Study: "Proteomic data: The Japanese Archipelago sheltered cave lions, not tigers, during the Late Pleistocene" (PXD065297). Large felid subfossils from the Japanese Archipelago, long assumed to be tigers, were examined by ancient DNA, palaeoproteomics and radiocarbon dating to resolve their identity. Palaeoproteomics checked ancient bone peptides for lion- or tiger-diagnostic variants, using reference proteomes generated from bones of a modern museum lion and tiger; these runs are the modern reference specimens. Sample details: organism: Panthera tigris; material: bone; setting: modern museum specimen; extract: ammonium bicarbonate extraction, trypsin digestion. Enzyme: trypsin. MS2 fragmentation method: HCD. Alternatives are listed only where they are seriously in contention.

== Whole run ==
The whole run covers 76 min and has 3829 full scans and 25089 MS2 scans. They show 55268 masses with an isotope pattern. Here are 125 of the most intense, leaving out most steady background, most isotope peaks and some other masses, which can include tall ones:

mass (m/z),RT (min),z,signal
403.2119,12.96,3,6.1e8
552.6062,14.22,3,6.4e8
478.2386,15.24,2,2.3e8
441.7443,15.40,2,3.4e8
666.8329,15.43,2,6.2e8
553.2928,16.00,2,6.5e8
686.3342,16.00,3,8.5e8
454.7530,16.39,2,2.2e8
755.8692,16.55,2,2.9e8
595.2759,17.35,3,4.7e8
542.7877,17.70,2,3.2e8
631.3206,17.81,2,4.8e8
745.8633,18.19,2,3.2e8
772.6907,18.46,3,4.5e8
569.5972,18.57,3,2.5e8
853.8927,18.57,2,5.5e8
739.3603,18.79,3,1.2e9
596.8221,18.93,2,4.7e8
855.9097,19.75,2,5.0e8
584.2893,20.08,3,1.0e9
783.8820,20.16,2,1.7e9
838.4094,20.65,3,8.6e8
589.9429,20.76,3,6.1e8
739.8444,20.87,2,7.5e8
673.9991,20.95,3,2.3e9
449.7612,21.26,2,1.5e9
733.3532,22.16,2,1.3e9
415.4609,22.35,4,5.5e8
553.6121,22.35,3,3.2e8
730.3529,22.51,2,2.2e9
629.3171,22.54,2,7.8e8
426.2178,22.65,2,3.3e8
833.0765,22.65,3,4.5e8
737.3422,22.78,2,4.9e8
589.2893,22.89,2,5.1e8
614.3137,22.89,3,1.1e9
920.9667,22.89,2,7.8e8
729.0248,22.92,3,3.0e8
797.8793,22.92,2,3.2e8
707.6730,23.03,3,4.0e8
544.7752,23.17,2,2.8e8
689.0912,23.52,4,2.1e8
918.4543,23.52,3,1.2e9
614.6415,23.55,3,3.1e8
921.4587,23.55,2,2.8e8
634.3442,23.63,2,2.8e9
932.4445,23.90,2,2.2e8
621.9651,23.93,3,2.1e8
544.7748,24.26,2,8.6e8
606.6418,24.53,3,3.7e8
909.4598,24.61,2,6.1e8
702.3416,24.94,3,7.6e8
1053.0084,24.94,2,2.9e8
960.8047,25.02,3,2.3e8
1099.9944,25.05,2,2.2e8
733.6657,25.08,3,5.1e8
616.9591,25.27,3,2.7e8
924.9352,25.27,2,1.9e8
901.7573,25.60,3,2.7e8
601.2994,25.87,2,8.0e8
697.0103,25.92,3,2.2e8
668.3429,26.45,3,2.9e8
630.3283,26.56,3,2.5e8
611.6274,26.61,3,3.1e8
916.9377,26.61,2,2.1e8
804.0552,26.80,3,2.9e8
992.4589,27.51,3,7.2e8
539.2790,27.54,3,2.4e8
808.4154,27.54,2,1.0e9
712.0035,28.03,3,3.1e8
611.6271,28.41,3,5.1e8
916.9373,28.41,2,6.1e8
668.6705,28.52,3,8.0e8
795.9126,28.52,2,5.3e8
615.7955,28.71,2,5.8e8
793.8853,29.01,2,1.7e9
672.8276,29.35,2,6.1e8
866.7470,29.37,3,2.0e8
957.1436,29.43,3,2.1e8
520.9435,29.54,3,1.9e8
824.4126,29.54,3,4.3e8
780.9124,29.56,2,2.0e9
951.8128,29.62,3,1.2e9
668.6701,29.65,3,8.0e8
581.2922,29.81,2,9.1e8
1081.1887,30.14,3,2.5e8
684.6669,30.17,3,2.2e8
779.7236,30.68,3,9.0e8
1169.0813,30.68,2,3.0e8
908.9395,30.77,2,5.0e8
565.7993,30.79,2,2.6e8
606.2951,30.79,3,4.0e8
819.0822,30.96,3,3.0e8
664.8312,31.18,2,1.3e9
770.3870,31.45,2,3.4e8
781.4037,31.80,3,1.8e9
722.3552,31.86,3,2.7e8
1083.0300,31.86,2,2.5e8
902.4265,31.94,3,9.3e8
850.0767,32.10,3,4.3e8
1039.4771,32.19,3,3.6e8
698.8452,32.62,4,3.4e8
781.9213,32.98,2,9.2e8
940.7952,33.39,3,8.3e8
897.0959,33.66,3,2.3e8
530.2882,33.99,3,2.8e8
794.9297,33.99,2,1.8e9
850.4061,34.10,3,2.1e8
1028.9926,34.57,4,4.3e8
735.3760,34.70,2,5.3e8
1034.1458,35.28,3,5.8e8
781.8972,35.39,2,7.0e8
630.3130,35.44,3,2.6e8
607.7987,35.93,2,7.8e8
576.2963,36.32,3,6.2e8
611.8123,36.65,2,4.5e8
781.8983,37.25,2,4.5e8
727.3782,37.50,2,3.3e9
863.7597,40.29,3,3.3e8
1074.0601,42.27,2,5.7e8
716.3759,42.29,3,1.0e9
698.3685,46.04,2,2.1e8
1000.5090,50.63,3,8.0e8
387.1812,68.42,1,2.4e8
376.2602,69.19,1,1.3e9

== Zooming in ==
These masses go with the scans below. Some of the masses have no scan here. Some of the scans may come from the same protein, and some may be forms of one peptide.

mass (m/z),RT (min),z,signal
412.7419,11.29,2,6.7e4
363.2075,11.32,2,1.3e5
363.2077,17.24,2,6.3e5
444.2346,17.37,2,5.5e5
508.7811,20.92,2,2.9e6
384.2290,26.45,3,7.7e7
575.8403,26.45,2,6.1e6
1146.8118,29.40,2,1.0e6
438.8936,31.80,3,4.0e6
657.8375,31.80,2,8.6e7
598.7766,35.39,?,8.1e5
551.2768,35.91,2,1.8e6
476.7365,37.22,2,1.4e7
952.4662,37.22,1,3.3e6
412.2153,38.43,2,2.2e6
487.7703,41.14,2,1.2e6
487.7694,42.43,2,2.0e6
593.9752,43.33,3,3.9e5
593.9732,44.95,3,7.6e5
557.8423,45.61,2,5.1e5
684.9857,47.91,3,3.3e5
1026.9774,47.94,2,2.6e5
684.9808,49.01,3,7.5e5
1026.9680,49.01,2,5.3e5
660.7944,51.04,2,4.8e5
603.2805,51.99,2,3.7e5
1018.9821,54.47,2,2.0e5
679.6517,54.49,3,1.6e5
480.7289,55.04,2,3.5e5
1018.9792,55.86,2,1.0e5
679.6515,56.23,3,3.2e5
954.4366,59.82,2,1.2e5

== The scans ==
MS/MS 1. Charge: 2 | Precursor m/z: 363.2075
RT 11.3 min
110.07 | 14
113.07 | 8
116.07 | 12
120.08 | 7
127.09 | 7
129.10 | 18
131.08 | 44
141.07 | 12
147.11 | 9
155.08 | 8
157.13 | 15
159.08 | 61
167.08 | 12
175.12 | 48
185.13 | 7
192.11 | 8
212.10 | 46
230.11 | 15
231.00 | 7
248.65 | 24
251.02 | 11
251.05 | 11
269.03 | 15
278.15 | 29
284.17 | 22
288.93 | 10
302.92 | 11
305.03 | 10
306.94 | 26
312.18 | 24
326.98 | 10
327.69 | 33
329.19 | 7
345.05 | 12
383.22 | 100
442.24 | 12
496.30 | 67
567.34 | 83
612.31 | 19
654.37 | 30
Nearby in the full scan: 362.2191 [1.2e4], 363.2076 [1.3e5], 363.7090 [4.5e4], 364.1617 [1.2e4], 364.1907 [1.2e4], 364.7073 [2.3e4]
Sequence: ASALAHR (confidence 99%)
Source protein: Hemoglobin subunit beta-1 (HBB1, P68050, Panthera leo) (or a close relative)
Fragment matches: imm(H) = 110.07; a_2 = 131.08; b_2-H2O = 141.07; int AL-CO = 157.13; b_2 = 159.08; y_1 = 175.12; int AL = 185.13; b_3-H2O = 212.10; b_3 = 230.11; y_4++ = 248.65; y_5++ = 284.17; y_2 = 312.18; y_6++ = 327.69; y_3 = 383.22; y_4 = 496.30; y_5 = 567.34; y_6 = 654.37

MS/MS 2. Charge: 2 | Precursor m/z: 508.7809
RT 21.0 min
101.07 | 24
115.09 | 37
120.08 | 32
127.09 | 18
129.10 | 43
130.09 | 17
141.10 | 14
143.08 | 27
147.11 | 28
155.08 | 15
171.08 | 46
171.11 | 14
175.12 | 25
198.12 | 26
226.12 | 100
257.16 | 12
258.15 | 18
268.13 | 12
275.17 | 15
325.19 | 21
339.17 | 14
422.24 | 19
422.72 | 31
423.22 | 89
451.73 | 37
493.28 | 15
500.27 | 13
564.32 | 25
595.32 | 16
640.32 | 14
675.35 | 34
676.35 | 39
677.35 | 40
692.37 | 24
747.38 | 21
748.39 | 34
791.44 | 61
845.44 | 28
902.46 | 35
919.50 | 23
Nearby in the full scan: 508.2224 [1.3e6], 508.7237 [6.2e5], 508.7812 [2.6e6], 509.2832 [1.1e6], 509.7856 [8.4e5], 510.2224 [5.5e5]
Sequence: PQVQAAFQK (confidence 99%)
Source protein: Hemoglobin subunit beta-1 (HBB1, P68050, Panthera leo) (or a close relative)
Fragment matches: imm(Q) = 101.07; int AA-CO = 115.09; imm(F) = 120.08; y_1-H2O = 129.10; y_1-NH3 = 130.09; int AA = 143.08; y_1 = 147.11; a_2 = 198.12; b_2 = 226.12; y_2-H2O = 257.16; y_2-NH3 = 258.15; y_2 = 275.17; b_3 = 325.19; y_3 = 422.24; y_4 = 493.28; prec-NH3++ = 500.27; y_5 = 564.32; b_6 = 595.32; y_6-NH3 = 675.35; y_6 = 692.37; y_7 = 791.44; y_8 = 919.50

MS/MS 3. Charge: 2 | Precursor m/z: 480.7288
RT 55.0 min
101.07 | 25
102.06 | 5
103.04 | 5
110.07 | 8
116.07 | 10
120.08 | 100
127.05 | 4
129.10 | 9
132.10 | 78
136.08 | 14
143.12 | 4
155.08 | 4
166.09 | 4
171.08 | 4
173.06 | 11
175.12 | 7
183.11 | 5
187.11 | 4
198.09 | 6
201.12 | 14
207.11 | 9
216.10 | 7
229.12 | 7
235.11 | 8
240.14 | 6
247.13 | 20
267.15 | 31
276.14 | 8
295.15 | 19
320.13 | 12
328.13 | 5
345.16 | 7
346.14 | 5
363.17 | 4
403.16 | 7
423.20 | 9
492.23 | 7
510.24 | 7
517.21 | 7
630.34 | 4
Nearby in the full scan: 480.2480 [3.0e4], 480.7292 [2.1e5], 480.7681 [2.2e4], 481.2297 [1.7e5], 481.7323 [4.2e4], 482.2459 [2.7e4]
Sequence: FFQSFGDL (confidence 98%)
Source protein: Hemoglobin subunit beta-1 (HBB1, P68050, Panthera leo) (or a close relative)
Fragment matches: imm(Q) = 101.07; imm(F) = 120.08; y_1 = 132.10; int GD = 173.06; int QS-H2O = 198.09; int SF-CO = 207.11; int QS = 216.10; y_2-H2O = 229.12; int SF = 235.11; y_2 = 247.13; a_2 = 267.15; int FQ = 276.14; b_2 = 295.15; int FGD = 320.13; int FQS-H2O = 345.16; int FQS = 363.17; b_3 = 423.20; b_4-H2O = 492.23; b_4 = 510.24

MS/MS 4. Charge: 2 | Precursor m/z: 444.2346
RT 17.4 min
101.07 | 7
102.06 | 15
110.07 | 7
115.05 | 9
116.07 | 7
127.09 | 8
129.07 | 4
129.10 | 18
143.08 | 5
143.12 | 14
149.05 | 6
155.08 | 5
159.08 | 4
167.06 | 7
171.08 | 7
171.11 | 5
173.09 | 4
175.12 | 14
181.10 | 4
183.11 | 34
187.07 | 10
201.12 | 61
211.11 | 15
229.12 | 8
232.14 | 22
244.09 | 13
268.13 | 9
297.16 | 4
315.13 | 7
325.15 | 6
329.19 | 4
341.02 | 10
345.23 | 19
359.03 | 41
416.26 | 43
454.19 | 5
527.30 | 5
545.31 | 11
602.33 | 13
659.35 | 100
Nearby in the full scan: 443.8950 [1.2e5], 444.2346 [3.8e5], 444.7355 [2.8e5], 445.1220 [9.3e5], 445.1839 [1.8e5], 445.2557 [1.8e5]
Sequence: EVGGEALGR (confidence 99%)
Source protein: Hemoglobin subunit beta-1 (HBB1, P68050, Panthera leo) (or a close relative)
Fragment matches: a_1 = 102.06; int GG = 115.05; int LG-CO = 143.12; int GE-CO = 159.08; int LG = 171.11; y_1 = 175.12; int GE = 187.07; a_2 = 201.12; b_2-H2O = 211.11; b_2 = 229.12; y_2 = 232.14; int GGE = 244.09; b_3-H2O = 268.13; int GGEA = 315.13; b_4-H2O = 325.15; y_3 = 345.23; y_4 = 416.26; b_5-H2O = 454.19; y_5-H2O = 527.30; y_5 = 545.31; y_6 = 602.33; y_7 = 659.35

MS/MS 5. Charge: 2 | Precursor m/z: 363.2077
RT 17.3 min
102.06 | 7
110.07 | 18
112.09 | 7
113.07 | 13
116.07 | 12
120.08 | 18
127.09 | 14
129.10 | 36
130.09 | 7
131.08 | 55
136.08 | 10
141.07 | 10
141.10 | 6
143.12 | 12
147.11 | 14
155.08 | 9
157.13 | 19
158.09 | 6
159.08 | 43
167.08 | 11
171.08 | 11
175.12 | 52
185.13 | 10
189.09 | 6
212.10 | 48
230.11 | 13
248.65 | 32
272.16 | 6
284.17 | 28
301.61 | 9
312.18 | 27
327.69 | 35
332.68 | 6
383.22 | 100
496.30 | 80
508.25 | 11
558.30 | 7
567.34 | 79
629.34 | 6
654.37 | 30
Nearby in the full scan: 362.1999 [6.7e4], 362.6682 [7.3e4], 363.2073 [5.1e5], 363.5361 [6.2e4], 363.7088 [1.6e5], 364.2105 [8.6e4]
The same precursor as scan 1, but 6 min later. Shared peaks include scan 1's y_2, y_3, y_4, y_4++, y_5, y_5++, y_6 and y_6++.
Sequence: ASALAHR (confidence 99%)
Source protein: Hemoglobin subunit beta-1 (HBB1, P68050, Panthera leo) (or a close relative)
Fragment matches: imm(H) = 110.07; imm(R-NH3) = 112.09; a_2 = 131.08; b_2-H2O = 141.07; int AL-CO = 157.13; y_1-NH3 = 158.09; b_2 = 159.08; y_1 = 175.12; int AL = 185.13; b_3-H2O = 212.10; b_3 = 230.11; y_4++ = 248.65; int SAL = 272.16; y_5++ = 284.17; y_2 = 312.18; y_6++ = 327.69; y_3 = 383.22; y_4 = 496.30; y_5 = 567.34; y_6 = 654.37

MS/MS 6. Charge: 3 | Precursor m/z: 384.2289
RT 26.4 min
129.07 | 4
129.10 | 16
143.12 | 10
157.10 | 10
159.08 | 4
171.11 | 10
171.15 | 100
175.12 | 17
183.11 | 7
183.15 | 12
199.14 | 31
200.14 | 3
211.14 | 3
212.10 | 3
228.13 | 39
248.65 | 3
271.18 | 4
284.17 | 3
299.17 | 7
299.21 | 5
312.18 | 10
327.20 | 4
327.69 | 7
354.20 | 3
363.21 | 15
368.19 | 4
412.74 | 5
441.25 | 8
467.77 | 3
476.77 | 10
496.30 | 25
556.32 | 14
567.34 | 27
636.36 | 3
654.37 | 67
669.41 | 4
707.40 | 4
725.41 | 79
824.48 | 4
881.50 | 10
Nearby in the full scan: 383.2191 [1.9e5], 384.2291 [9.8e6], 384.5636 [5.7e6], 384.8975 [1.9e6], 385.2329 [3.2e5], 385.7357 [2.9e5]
Compared with scan 5, the neutral mass is about 425.26 Da heavier. The peaks in common include that scan's y_1, y_2, y_4, y_4++, y_5, y_5++, y_6 and y_6++.
Sequence: VVAGVASALAHR (confidence 99%)
Source protein: Hemoglobin subunit beta-1 (HBB1, P68050, Panthera leo) (or a close relative)
Fragment matches: int AG = 129.07; int GV-CO = 129.10; int VA-CO = 143.12; int GV = 157.10; int AS = 159.08; int VA = 171.11; a_2 = 171.15; y_1 = 175.12; b_2 = 199.14; int VAG = 228.13; y_4++ = 248.65; y_5++ = 284.17; int AGVA = 299.17; a_4 = 299.21; y_2 = 312.18; b_4 = 327.20; y_6++ = 327.69; y_7-H2O++ = 354.20; y_7++ = 363.21; y_8++ = 412.74; y_9++ = 441.25; y_10-H2O++ = 467.77; y_10++ = 476.77; y_4 = 496.30; y_5 = 567.34; y_6-H2O = 636.36; y_6 = 654.37; y_7-H2O = 707.40; y_7 = 725.41; y_8 = 824.48; y_9 = 881.50

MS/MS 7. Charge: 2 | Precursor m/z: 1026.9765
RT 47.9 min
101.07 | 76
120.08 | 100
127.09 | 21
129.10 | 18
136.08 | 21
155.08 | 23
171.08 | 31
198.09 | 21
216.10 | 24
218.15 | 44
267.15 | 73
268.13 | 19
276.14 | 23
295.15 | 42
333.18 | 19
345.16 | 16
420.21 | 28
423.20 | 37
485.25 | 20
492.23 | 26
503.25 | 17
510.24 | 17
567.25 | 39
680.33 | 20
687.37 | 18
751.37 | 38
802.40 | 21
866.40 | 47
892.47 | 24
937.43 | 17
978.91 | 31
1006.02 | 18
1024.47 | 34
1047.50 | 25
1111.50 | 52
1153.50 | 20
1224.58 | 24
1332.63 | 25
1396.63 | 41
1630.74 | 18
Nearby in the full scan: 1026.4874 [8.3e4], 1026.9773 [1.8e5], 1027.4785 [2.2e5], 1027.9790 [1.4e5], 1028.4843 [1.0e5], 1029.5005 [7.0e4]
Relative to scan 3, this peptide measures about 1092.50 Da heavier. Recurring here: that scan's b_2, b_3 and b_4. Moved by the same mass: that scan's y_1 to 1224.58 (y_12 here).
Sequence: FFQSFGDLSSADAIM[Oxidation]SN[Deamidated]AK (confidence 90%)
Source protein: Hemoglobin subunit beta-1 (HBB1, P68050, Panthera leo) (or a close relative)
Fragment matches: imm(Q) = 101.07; imm(F) = 120.08; y_1-H2O = 129.10; int QS-H2O = 198.09; int QS = 216.10; y_2 = 218.15; a_2 = 267.15; int FQ = 276.14; b_2 = 295.15; y_3 = 333.18; y_4 = 420.21; b_3 = 423.20; b_4-H2O = 492.23; y_5-CH4SO = 503.25; b_4 = 510.24; y_5 = 567.25; y_6 = 680.33; y_7-CH4SO = 687.37; y_7 = 751.37; y_8-CH4SO = 802.40; y_8 = 866.40; y_9 = 937.43; y_10 = 1024.47; y_11-CH4SO = 1047.50; y_11 = 1111.50; y_12 = 1224.58; y_14-CH4SO = 1332.63; y_14 = 1396.63; y_16 = 1630.74

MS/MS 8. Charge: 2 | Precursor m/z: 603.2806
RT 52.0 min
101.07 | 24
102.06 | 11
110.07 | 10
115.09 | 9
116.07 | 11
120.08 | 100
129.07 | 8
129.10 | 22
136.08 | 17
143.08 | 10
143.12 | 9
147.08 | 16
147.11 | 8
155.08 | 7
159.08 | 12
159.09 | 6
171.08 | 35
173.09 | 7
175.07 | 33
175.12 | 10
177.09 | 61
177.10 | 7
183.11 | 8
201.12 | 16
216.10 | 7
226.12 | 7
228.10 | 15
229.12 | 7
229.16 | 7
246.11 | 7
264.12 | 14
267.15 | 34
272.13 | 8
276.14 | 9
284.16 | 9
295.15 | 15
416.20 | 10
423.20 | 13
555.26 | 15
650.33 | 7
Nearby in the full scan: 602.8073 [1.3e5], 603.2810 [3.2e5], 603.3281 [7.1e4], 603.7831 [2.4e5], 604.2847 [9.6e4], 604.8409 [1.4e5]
Sequence: FFQSFGDLSSA (confidence 60%)
Source protein: Hemoglobin subunit beta-1 (HBB1, P68050, Panthera leo) (or a close relative), if the peptide is right
Fragment matches: imm(Q) = 101.07; imm(F) = 120.08; y_2-H2O = 159.08; y_2 = 177.09; y_3-H2O = 246.11; y_3 = 264.12; a_2 = 267.15; b_2 = 295.15; b_3 = 423.20

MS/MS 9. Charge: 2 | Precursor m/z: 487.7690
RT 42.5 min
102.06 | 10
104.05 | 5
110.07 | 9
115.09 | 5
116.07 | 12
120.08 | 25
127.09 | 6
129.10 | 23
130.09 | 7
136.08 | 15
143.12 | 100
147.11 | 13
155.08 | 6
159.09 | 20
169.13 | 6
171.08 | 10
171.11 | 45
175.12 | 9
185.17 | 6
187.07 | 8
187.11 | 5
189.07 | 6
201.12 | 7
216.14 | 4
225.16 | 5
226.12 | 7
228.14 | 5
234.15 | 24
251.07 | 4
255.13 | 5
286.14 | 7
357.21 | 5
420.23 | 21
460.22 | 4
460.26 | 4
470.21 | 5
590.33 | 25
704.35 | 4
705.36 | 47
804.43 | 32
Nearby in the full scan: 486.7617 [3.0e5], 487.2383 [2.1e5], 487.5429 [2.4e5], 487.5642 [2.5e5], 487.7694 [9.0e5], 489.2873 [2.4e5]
Sequence: GLVN[Deamidated]GLWSK (confidence 99%)
Source protein: Hemoglobin subunit beta-1 (HBB1, P68050, Panthera leo) (or a close relative)
Fragment matches: y_1-H2O = 129.10; y_1-NH3 = 130.09; a_2 = 143.12; y_1 = 147.11; imm(W) = 159.09; b_2 = 171.11; y_2-H2O = 216.14; y_2 = 234.15; int N[Deamidated]GL = 286.14; y_3 = 420.23; y_5 = 590.33; y_6 = 705.36; y_7 = 804.43

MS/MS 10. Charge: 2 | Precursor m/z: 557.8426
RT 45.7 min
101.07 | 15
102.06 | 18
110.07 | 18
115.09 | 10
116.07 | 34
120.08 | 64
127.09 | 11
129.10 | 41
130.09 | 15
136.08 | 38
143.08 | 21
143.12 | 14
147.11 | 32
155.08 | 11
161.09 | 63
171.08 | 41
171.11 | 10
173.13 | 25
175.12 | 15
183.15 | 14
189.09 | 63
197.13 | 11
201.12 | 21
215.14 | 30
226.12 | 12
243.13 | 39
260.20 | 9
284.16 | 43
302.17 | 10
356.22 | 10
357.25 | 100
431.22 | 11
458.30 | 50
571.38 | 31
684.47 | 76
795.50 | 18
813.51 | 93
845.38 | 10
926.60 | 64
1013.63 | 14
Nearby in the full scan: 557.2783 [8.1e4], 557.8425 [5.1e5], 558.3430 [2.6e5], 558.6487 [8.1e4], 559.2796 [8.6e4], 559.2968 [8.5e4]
Sequence: TSLELLTPLK (confidence 99%)
Source protein: Vitamin K-dependent protein S (PROS1, A0A8C8XBZ0, Panthera leo)
Fragment matches: imm(E) = 102.06; y_1-H2O = 129.10; y_1-NH3 = 130.09; y_1 = 147.11; a_2 = 161.09; b_2-H2O = 171.08; int SL-CO = 173.13; b_2 = 189.09; int LT-H2O = 197.13; int SL = 201.12; int LT = 215.14; int LE = 243.13; y_2 = 260.20; b_3-H2O = 284.16; b_3 = 302.17; int LEL = 356.22; y_3 = 357.25; b_4 = 431.22; y_4 = 458.30; y_5 = 571.38; y_6 = 684.47; y_7-H2O = 795.50; y_7 = 813.51; y_8 = 926.60; y_9 = 1013.63

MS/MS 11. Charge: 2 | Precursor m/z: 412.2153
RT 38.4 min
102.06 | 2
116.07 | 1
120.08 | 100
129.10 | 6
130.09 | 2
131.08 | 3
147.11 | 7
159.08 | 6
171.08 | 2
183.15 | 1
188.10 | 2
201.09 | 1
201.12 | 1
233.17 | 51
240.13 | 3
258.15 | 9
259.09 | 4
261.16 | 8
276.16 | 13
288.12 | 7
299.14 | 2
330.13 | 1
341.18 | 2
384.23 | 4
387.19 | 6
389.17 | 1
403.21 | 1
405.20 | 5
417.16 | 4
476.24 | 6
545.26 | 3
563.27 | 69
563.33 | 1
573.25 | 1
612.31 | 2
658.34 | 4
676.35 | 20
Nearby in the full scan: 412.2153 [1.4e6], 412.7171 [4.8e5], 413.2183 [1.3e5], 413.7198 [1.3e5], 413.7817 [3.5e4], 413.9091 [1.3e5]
Sequence: FLSAEEK (confidence 99%)
Source protein: Hemoglobin subunit beta-1 (HBB1, P68050, Panthera leo) (or a close relative)
Fragment matches: imm(E) = 102.06; imm(F) = 120.08; y_1-H2O = 129.10; y_1-NH3 = 130.09; int SA-CO = 131.08; y_1 = 147.11; int SA = 159.08; int AE = 201.09; int LS = 201.12; a_2 = 233.17; y_2-H2O = 258.15; int EE = 259.09; b_2 = 261.16; y_2 = 276.16; int SAE = 288.12; int AEE = 330.13; y_3-H2O = 387.19; prec-H2O++ = 403.21; y_3 = 405.20; int SAEE = 417.16; y_4 = 476.24; y_5-H2O = 545.26; y_5 = 563.27; y_6-H2O = 658.34; y_6 = 676.35

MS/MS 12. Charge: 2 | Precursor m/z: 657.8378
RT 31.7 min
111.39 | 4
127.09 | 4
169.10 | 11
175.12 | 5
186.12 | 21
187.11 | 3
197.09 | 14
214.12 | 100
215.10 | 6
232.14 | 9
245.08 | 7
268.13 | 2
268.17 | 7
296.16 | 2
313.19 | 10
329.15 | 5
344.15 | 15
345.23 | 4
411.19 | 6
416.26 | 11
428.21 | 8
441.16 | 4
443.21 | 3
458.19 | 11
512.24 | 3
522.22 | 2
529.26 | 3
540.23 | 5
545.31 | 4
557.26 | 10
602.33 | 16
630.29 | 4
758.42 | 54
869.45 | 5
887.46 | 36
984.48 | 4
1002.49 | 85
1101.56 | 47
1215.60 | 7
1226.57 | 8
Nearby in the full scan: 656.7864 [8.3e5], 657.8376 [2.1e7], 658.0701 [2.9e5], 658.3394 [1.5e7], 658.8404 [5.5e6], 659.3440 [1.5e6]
Compared with scan 4, this peptide measures about 427.21 Da heavier. Recurring here: that scan's y_1, y_2, y_3, y_4, y_5 and y_6.
Sequence: VNVDEVGGEALGR (confidence 99%)
Source protein: Hemoglobin subunit beta-1 (HBB1, P68050, Panthera leo) (or a close relative)
Fragment matches: y_1 = 175.12; a_2 = 186.12; int VD-CO = 187.11; b_2-NH3 = 197.09; b_2 = 214.12; int VD = 215.10; y_2 = 232.14; int DE = 245.08; b_3-NH3 = 296.16; b_3 = 313.19; int NVD = 329.15; int VDE = 344.15; y_3 = 345.23; b_4-NH3 = 411.19; y_4 = 416.26; b_4 = 428.21; int VDEV = 443.21; int NVDE = 458.19; a_5 = 529.26; b_5-NH3 = 540.23; y_5 = 545.31; b_5 = 557.26; y_6 = 602.33; y_8 = 758.42; y_9-H2O = 869.45; y_9 = 887.46; y_10-H2O = 984.48; y_10 = 1002.49; y_11 = 1101.56; y_12 = 1215.60

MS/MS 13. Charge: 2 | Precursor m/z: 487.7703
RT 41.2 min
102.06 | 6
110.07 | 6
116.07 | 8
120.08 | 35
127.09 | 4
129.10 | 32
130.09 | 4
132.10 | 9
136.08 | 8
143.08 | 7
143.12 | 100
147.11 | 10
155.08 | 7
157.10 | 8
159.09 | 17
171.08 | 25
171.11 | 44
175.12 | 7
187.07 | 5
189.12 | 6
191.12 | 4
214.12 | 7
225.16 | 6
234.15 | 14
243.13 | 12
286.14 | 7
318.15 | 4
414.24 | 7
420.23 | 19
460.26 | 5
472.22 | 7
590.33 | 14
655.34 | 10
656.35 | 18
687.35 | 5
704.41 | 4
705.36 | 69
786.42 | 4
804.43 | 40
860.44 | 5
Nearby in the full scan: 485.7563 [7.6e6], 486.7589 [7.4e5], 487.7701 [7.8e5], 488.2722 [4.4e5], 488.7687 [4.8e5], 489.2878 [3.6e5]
Same precursor as scan 9. The peaks in common include that scan's b_2, y_1, y_2, y_3, y_5, y_6 and y_7.
Sequence: GLVN[Deamidated]GLWSK (confidence 99%)
Source protein: Hemoglobin subunit beta-1 (HBB1, P68050, Panthera leo) (or a close relative)
Fragment matches: y_1-H2O = 129.10; y_1-NH3 = 130.09; a_2 = 143.12; y_1 = 147.11; imm(W) = 159.09; b_2 = 171.11; y_2 = 234.15; int N[Deamidated]GL = 286.14; y_3 = 420.23; int N[Deamidated]GLW = 472.22; y_5 = 590.33; y_6-H2O = 687.35; y_6 = 705.36; y_7-H2O = 786.42; y_7 = 804.43

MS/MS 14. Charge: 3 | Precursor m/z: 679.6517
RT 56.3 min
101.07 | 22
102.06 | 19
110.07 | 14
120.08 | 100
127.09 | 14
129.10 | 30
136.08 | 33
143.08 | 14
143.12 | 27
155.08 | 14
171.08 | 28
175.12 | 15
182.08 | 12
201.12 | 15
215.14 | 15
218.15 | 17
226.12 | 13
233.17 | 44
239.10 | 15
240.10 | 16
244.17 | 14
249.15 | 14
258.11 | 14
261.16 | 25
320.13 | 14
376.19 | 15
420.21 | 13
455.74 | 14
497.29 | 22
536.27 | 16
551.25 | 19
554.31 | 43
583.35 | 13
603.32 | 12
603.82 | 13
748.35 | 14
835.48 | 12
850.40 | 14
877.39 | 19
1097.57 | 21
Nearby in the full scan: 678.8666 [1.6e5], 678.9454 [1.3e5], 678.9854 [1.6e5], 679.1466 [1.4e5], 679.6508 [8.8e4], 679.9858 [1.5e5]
Against scan 7, the neutral mass is about 16.01 Da lighter. Recurring here: that scan's y_2 and y_4. Shifted by that mass: that scan's y_5 to 551.25, y_8 to 850.40.
Sequence: FFQSFGDLSSADAIMSN[Deamidated]AK (confidence 60%)
Source protein: Hemoglobin subunit beta-1 (HBB1, P68050, Panthera leo) (or a close relative), if the peptide is right
Fragment matches: imm(Q) = 101.07; imm(F) = 120.08; y_1-H2O = 129.10; y_2-NH3 = 201.12; y_2 = 218.15; int ADA = 258.11; int FGD = 320.13; y_4 = 420.21; y_5 = 551.25; y_8 = 850.40

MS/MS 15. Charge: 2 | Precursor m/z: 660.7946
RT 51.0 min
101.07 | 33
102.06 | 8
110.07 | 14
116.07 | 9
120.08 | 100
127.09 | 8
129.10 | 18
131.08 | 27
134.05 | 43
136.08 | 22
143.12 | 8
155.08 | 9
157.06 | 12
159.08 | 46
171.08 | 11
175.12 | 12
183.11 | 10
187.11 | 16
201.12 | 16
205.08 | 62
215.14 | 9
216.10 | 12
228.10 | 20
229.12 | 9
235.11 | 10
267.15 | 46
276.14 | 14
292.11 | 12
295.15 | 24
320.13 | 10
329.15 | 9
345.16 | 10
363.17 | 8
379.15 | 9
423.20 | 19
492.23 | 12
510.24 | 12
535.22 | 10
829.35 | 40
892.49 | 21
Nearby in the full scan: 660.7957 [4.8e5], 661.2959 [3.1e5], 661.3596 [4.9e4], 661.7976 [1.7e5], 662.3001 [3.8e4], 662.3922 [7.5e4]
Against scan 3, the neutral mass is about 360.13 Da heavier. Shared peaks include scan 3's b_2, b_3 and b_4. Shifted by that mass: scan 3's y_1 to 492.23 (y_5 here).
Sequence: FFQSFGDLSSAD (confidence 99%)
Source protein: Hemoglobin subunit beta-1 (HBB1, P68050, Panthera leo) (or a close relative)
Fragment matches: imm(Q) = 101.07; imm(F) = 120.08; int SA-CO = 131.08; y_1 = 134.05; int SA = 159.08; int LS-H2O = 183.11; int LS = 201.12; y_2 = 205.08; int QS = 216.10; int DL = 229.12; int SF = 235.11; a_2 = 267.15; int FQ = 276.14; y_3 = 292.11; b_2 = 295.15; int FGD = 320.13; int FQS-H2O = 345.16; int FQS = 363.17; y_4 = 379.15; b_3 = 423.20; y_5 = 492.23; b_4 = 510.24; b_7 = 829.35

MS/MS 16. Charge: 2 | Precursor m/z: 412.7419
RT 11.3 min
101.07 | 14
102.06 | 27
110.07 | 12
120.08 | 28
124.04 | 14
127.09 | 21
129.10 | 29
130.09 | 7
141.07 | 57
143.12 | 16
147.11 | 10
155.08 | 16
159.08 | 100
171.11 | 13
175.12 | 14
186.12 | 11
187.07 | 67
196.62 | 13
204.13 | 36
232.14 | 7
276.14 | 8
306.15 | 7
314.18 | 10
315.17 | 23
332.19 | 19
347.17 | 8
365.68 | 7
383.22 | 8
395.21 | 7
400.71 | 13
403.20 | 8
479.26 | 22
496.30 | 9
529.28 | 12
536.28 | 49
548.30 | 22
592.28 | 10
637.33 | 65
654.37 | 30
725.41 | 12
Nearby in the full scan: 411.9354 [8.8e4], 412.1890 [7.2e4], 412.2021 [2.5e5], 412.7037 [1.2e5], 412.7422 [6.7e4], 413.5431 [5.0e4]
Against scan 5, this peptide measures about 99.07 Da heavier. The peaks in common include scan 5's y_1, y_3, y_4 and y_6.
Sequence: VASALAHR (confidence 75%)
Source protein: Hemoglobin subunit beta-1 (HBB1, P68050, Panthera leo) (or a close relative), if the peptide is right
Fragment matches: imm(H) = 110.07; a_2 = 143.12; b_2 = 171.11; y_1 = 175.12; y_3 = 383.22; y_4 = 496.30; y_6 = 654.37; y_7 = 725.41

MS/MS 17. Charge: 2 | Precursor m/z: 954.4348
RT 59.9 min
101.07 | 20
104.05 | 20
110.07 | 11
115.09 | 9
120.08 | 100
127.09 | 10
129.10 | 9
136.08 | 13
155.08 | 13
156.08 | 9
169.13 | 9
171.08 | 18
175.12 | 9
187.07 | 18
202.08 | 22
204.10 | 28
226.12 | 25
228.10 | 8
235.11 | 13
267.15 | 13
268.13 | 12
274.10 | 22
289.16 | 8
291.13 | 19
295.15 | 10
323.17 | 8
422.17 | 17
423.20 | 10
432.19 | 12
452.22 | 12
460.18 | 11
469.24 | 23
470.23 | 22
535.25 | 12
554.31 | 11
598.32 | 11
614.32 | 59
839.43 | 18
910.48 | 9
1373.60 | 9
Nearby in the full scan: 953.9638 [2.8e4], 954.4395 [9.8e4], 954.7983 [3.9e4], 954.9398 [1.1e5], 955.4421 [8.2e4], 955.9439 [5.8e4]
Relative to scan 7, this peptide measures about 145.08 Da lighter. Recurring here: that scan's b_2 and b_3. Shifted by that mass: that scan's y_5 to 422.17 (y_4 here), y_6 to 535.25 (y_5 here).
Sequence: FFQSFGDLSSADAIMSNA (confidence 90%)
Source protein: Hemoglobin subunit beta-1 (HBB1, P68050, Panthera leo) (or a close relative)
Fragment matches: imm(Q) = 101.07; imm(M) = 104.05; imm(F) = 120.08; y_2-NH3 = 187.07; int SN = 202.08; y_2 = 204.10; int SF = 235.11; a_2 = 267.15; y_3-NH3 = 274.10; y_3 = 291.13; b_2 = 295.15; y_4 = 422.17; b_3 = 423.20; y_5 = 535.25; b_13 = 1373.60

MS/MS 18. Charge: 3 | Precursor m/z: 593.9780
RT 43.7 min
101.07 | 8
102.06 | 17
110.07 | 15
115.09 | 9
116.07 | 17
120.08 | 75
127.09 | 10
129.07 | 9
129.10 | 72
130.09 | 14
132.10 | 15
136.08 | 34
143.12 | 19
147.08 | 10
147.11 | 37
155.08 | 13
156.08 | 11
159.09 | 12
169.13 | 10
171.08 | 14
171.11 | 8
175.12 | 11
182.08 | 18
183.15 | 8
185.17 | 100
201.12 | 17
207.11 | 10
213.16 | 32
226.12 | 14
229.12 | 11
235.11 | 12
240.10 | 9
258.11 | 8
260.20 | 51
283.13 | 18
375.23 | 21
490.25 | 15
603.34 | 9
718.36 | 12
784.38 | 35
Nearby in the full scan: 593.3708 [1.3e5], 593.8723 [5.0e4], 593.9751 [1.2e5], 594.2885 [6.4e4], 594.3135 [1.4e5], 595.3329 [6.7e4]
Sequence: VLN[Deamidated]SFSDGLKN[Deamidated]IDDLK (confidence 65%); or VLNSFSDGLKN[Deamidated]IDDLK via the M+1 peak (confidence 15%)
The 1 Da shift has two readings: isotope or deamidation.
Source protein: Hemoglobin subunit beta-1 (HBB1, P68050, Panthera leo) (or a close relative), if the peptide is right
Fragment matches, assuming the first: imm(F) = 120.08; y_1-H2O = 129.10; y_1-NH3 = 130.09; int GL-CO = 143.12; y_1 = 147.11; int GL = 171.11; a_2 = 185.17; int LN[Deamidated]-CO = 201.12; int SF-CO = 207.11; b_2 = 213.16; int LN[Deamidated] = 229.12; int SF = 235.11; y_2 = 260.20; y_3 = 375.23; y_4 = 490.25; y_5 = 603.34; y_6 = 718.36; y_14++ = 784.38

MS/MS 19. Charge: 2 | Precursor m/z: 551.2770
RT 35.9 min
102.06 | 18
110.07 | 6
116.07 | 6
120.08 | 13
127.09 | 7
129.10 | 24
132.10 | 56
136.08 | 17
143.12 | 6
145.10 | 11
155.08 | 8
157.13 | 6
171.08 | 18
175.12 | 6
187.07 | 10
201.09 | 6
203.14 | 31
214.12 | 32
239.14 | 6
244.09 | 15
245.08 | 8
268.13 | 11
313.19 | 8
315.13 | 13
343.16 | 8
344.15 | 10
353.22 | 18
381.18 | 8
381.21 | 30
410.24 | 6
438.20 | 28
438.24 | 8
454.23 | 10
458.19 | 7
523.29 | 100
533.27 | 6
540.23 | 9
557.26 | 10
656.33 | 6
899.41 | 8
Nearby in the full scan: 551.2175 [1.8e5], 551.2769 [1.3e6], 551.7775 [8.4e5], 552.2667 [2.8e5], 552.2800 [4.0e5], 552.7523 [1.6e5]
Against scan 12, this peptide measures about 213.12 Da lighter. Shared peaks include that scan's b_2, b_3 and b_5. Moved by the same mass: scan 12's y_3 to 132.10 (y_1 here), y_4 to 203.14 (y_2 here).
Sequence: VNVDEVGGEAL (confidence 99%)
Source protein: Hemoglobin subunit beta-1 (HBB1, P68050, Panthera leo) (or a close relative)
Fragment matches: imm(E) = 102.06; y_1 = 132.10; y_2 = 203.14; b_2 = 214.12; int GGE = 244.09; b_3 = 313.19; int GGEA = 315.13; int EVGG = 343.16; int VDE = 344.15; int NVDE = 458.19; b_5-NH3 = 540.23; b_5 = 557.26; b_6 = 656.33; b_9 = 899.41

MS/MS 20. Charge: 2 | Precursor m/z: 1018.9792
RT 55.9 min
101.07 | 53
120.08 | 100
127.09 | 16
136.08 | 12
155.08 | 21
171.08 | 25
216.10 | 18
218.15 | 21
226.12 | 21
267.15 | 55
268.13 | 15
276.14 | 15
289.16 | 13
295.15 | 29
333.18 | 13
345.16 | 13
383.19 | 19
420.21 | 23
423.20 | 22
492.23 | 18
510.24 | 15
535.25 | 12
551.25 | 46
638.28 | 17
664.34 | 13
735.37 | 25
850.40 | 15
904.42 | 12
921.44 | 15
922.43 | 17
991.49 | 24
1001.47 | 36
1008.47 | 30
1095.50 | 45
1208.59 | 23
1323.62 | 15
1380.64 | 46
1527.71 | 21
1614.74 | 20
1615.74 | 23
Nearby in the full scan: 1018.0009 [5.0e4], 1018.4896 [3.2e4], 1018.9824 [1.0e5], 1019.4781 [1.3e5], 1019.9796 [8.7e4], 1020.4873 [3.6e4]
Compared with scan 7, this peptide measures about 15.99 Da lighter. The peaks in common include that scan's b_2, b_3, b_4, y_2, y_3 and y_4. Shifted by that mass: that scan's y_5 to 551.25, y_6 to 664.34, y_7 to 735.37, y_8 to 850.40, y_9 to 921.44.
Sequence: FFQSFGDLSSADAIMSN[Deamidated]AK (confidence 90%)
Source protein: Hemoglobin subunit beta-1 (HBB1, P68050, Panthera leo) (or a close relative)
Fragment matches: imm(Q) = 101.07; imm(F) = 120.08; int QS = 216.10; y_2 = 218.15; a_2 = 267.15; int FQ = 276.14; b_2 = 295.15; y_3 = 333.18; y_4 = 420.21; b_3 = 423.20; b_4-H2O = 492.23; b_4 = 510.24; y_5 = 551.25; y_6 = 664.34; y_7 = 735.37; y_8 = 850.40; y_9-NH3 = 904.42; y_9 = 921.44; y_10 = 1008.47; y_11 = 1095.50; y_12 = 1208.59; y_13 = 1323.62; y_14 = 1380.64; y_15 = 1527.71; y_16 = 1614.74; y_16 iso1 = 1615.74

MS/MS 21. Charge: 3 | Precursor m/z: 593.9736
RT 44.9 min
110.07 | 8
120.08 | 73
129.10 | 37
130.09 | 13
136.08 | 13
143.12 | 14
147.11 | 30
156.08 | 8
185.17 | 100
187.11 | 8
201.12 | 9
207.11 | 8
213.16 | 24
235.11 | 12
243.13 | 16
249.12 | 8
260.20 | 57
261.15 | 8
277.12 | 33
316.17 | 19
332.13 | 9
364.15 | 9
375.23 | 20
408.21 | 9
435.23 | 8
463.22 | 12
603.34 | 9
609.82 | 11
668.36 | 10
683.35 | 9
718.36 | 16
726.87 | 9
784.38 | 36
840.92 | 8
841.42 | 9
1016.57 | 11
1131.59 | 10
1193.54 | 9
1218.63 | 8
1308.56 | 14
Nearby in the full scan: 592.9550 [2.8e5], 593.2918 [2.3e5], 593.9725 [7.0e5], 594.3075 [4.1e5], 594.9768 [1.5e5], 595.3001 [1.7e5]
Sequence: VLN[Deamidated]SFSDGLKN[Deamidated]IDDLK (confidence 99%)
Source protein: Hemoglobin subunit beta-1 (HBB1, P68050, Panthera leo) (or a close relative)
Fragment matches: imm(F) = 120.08; y_1-H2O = 129.10; y_1-NH3 = 130.09; y_1 = 147.11; a_2 = 185.17; int SF-CO = 207.11; b_2 = 213.16; int SF = 235.11; y_2 = 260.20; y_3 = 375.23; int LN[Deamidated]SF = 463.22; y_5 = 603.34; y_11++ = 609.82; y_12++ = 683.35; y_6 = 718.36; y_13++ = 726.87; y_14++ = 784.38; y_15++ = 840.92; y_15++ iso1 = 841.42; y_9 = 1016.57; y_10 = 1131.59; y_11 = 1218.63

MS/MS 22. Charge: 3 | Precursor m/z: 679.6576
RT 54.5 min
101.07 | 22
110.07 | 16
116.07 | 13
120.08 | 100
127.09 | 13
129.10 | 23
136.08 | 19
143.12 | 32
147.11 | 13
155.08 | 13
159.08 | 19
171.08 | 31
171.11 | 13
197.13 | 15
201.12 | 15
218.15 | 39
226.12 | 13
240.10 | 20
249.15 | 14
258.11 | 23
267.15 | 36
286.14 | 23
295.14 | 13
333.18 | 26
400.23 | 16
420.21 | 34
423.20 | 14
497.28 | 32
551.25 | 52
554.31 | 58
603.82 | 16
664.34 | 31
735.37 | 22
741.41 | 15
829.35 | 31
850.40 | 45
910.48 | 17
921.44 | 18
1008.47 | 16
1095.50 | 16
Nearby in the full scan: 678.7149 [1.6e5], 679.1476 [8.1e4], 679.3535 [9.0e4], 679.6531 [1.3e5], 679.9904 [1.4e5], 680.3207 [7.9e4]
The same neutral mass as scan 20, at another charge. Shared peaks include that scan's y_4, y_5, y_6, y_7, y_8, y_9, y_10 and y_11.
Sequence: FFQSFGDLSSADAIMSN[Deamidated]AK (confidence 90%)
Source protein: Hemoglobin subunit beta-1 (HBB1, P68050, Panthera leo) (or a close relative)
Fragment matches: imm(Q) = 101.07; imm(F) = 120.08; y_1-H2O = 129.10; y_1 = 147.11; int SA = 159.08; y_2-NH3 = 201.12; y_2 = 218.15; int ADA = 258.11; a_2 = 267.15; int GDL = 286.14; b_2 = 295.14; y_3 = 333.18; y_4 = 420.21; b_3 = 423.20; y_5 = 551.25; y_6 = 664.34; y_7 = 735.37; b_7 = 829.35; y_8 = 850.40; y_9 = 921.44; y_10 = 1008.47; y_11 = 1095.50

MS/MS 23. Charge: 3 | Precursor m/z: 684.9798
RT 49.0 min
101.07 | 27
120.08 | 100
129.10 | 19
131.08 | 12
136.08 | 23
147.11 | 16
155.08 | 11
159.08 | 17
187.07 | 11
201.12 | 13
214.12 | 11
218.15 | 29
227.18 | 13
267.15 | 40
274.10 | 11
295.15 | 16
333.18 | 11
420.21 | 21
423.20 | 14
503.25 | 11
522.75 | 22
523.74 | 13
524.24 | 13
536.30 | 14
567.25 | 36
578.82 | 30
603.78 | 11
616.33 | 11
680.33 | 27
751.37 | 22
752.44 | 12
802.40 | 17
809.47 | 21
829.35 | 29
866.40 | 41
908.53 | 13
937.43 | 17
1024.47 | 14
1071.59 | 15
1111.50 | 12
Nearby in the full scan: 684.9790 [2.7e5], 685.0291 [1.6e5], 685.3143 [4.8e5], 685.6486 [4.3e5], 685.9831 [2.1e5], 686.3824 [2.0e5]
Same neutral mass as scan 7, in a different charge state. The peaks in common include that scan's y_4, y_5, y_6, y_7, y_8, y_9, y_10 and y_11.
Sequence: FFQSFGDLSSADAIM[Oxidation]SN[Deamidated]AK (confidence 99%)
Source protein: Hemoglobin subunit beta-1 (HBB1, P68050, Panthera leo) (or a close relative)
Fragment matches: imm(Q) = 101.07; imm(F) = 120.08; y_1-H2O = 129.10; int SA-CO = 131.08; y_1 = 147.11; int SA = 159.08; int AD = 187.07; y_2-NH3 = 201.12; y_2 = 218.15; a_2 = 267.15; int SAD = 274.10; b_2 = 295.15; y_3 = 333.18; y_4 = 420.21; b_3 = 423.20; y_5-CH4SO = 503.25; y_5 = 567.25; y_6-CH4SO = 616.33; y_6 = 680.33; y_7 = 751.37; y_8-CH4SO = 802.40; b_7 = 829.35; y_8 = 866.40; y_9 = 937.43; y_10 = 1024.47; y_11 = 1111.50

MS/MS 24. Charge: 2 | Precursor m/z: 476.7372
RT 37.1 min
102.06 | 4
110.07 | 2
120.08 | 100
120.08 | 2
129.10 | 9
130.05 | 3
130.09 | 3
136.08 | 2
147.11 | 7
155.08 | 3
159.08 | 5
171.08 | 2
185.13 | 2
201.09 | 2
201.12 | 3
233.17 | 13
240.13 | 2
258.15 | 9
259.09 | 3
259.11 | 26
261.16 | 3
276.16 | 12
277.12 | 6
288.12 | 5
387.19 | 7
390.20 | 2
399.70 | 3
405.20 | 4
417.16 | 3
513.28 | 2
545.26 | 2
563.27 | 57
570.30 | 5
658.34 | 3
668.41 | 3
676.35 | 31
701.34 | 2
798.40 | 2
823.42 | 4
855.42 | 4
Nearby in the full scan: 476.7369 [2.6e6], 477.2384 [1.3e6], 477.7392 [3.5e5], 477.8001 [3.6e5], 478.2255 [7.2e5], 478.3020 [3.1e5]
Against scan 11, this peptide measures about 129.04 Da heavier. Recurring here: that scan's y_1, y_2, y_3, y_5 and y_6. Moved by the same mass: that scan's b_2 to 390.20 (b_3 here).
Sequence: [Acetyl]-SFLSAEEK (confidence 99%)
Source protein: Hemoglobin subunit beta-1 (HBB1, P68050, Panthera leo) (or a close relative)
Fragment matches: a_1 = 102.06; imm(F) = 120.08; y_1-H2O = 129.10; b_1 = 130.05; y_1-NH3 = 130.09; y_1 = 147.11; int SA = 159.08; int AE = 201.09; int LS = 201.12; int FL-CO = 233.17; y_2-H2O = 258.15; int EE = 259.09; b_2-H2O = 259.11; int FL = 261.16; y_2 = 276.16; b_2 = 277.12; int SAE = 288.12; y_3-H2O = 387.19; b_3 = 390.20; y_3 = 405.20; int SAEE = 417.16; y_5-H2O = 545.26; y_5 = 563.27; y_6-H2O = 658.34; y_6 = 676.35; y_7 = 823.42

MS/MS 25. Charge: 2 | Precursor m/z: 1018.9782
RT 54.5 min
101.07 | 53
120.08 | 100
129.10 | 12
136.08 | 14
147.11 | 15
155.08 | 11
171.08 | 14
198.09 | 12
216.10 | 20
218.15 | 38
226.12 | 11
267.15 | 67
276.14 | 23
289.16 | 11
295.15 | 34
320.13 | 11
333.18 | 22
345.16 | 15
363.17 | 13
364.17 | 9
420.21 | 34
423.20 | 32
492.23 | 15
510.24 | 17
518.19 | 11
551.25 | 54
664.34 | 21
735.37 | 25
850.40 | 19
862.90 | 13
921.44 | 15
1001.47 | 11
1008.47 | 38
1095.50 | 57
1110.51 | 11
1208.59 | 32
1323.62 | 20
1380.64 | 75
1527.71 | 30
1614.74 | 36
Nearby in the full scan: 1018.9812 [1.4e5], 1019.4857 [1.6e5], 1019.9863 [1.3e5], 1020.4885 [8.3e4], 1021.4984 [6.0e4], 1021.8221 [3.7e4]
Same precursor as scan 20. Shared peaks include that scan's y_9, y_10, y_11, y_12, y_13, y_14, y_15 and y_16.
Sequence: FFQSFGDLSSADAIMSN[Deamidated]AK (confidence 99%)
Source protein: Hemoglobin subunit beta-1 (HBB1, P68050, Panthera leo) (or a close relative)
Fragment matches: imm(Q) = 101.07; imm(F) = 120.08; y_1-H2O = 129.10; y_1 = 147.11; int QS-H2O = 198.09; int QS = 216.10; y_2 = 218.15; a_2 = 267.15; int FQ = 276.14; b_2 = 295.15; int FGD = 320.13; y_3 = 333.18; int FQS-H2O = 345.16; int FQS = 363.17; y_4 = 420.21; b_3 = 423.20; b_4-H2O = 492.23; b_4 = 510.24; y_5 = 551.25; y_6 = 664.34; y_7 = 735.37; y_8 = 850.40; y_17-H2O++ = 862.90; y_9 = 921.44; y_10 = 1008.47; y_11 = 1095.50; y_12 = 1208.59; y_13 = 1323.62; y_14 = 1380.64; y_15 = 1527.71; y_16 = 1614.74

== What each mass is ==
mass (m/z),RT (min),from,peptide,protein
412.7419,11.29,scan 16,VASALAHR (uncertain),"HBB1 (or a close relative), if the peptide is right"
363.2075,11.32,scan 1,ASALAHR,HBB1 (or a close relative)
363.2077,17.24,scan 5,ASALAHR,HBB1 (or a close relative)
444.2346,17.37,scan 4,EVGGEALGR,HBB1 (or a close relative)
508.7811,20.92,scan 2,PQVQAAFQK,HBB1 (or a close relative)
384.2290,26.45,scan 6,VVAGVASALAHR,HBB1 (or a close relative)
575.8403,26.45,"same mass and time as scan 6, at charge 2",VVAGVASALAHR,HBB1 (or a close relative)
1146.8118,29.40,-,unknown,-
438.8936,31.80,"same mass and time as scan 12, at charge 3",VNVDEVGGEALGR,HBB1 (or a close relative)
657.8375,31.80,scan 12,VNVDEVGGEALGR,HBB1 (or a close relative)
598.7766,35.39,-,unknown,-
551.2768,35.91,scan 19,VNVDEVGGEAL,HBB1 (or a close relative)
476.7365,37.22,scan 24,[Acetyl]-SFLSAEEK,HBB1 (or a close relative)
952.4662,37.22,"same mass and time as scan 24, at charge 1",[Acetyl]-SFLSAEEK,HBB1 (or a close relative)
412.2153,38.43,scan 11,FLSAEEK,HBB1 (or a close relative)
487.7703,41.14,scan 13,GLVN[Deamidated]GLWSK,HBB1 (or a close relative)
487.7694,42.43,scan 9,GLVN[Deamidated]GLWSK,HBB1 (or a close relative)
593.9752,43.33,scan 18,VLN[Deamidated]SFSDGLKN[Deamidated]IDDLK (uncertain),"HBB1 (or a close relative), if the peptide is right"
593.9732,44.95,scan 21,VLN[Deamidated]SFSDGLKN[Deamidated]IDDLK,HBB1 (or a close relative)
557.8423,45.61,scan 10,TSLELLTPLK,PROS1
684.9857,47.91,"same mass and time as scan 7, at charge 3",FFQSFGDLSSADAIM[Oxidation]SN[Deamidated]AK,HBB1 (or a close relative)
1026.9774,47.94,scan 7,FFQSFGDLSSADAIM[Oxidation]SN[Deamidated]AK,HBB1 (or a close relative)
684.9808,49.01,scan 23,FFQSFGDLSSADAIM[Oxidation]SN[Deamidated]AK,HBB1 (or a close relative)
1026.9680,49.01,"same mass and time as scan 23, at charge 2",FFQSFGDLSSADAIM[Oxidation]SN[Deamidated]AK,HBB1 (or a close relative)
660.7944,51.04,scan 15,FFQSFGDLSSAD,HBB1 (or a close relative)
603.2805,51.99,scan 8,FFQSFGDLSSA (uncertain),"HBB1 (or a close relative), if the peptide is right"
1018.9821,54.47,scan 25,FFQSFGDLSSADAIMSN[Deamidated]AK,HBB1 (or a close relative)
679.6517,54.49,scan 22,FFQSFGDLSSADAIMSN[Deamidated]AK,HBB1 (or a close relative)
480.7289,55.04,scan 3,FFQSFGDL,HBB1 (or a close relative)
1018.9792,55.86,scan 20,FFQSFGDLSSADAIMSN[Deamidated]AK,HBB1 (or a close relative)
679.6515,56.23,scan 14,FFQSFGDLSSADAIMSN[Deamidated]AK (uncertain),"HBB1 (or a close relative), if the peptide is right"
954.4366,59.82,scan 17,FFQSFGDLSSADAIMSNA,HBB1 (or a close relative)

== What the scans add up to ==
- Scans 1, 2, 3, 4, 5, 6, 7, 9, 11, 12, 13, 15, 17, 19, 20, 21, 22, 23, 24 and 25: 14 peptides of Hemoglobin subunit beta-1 (HBB1, P68050, Panthera leo). These scans cover residues 1-30, 41-59, 67-82 and 124-144 of its 146 residues. 11 of the peptides could also come from a close relative. Scans 8, 14, 16 and 18 may belong here too.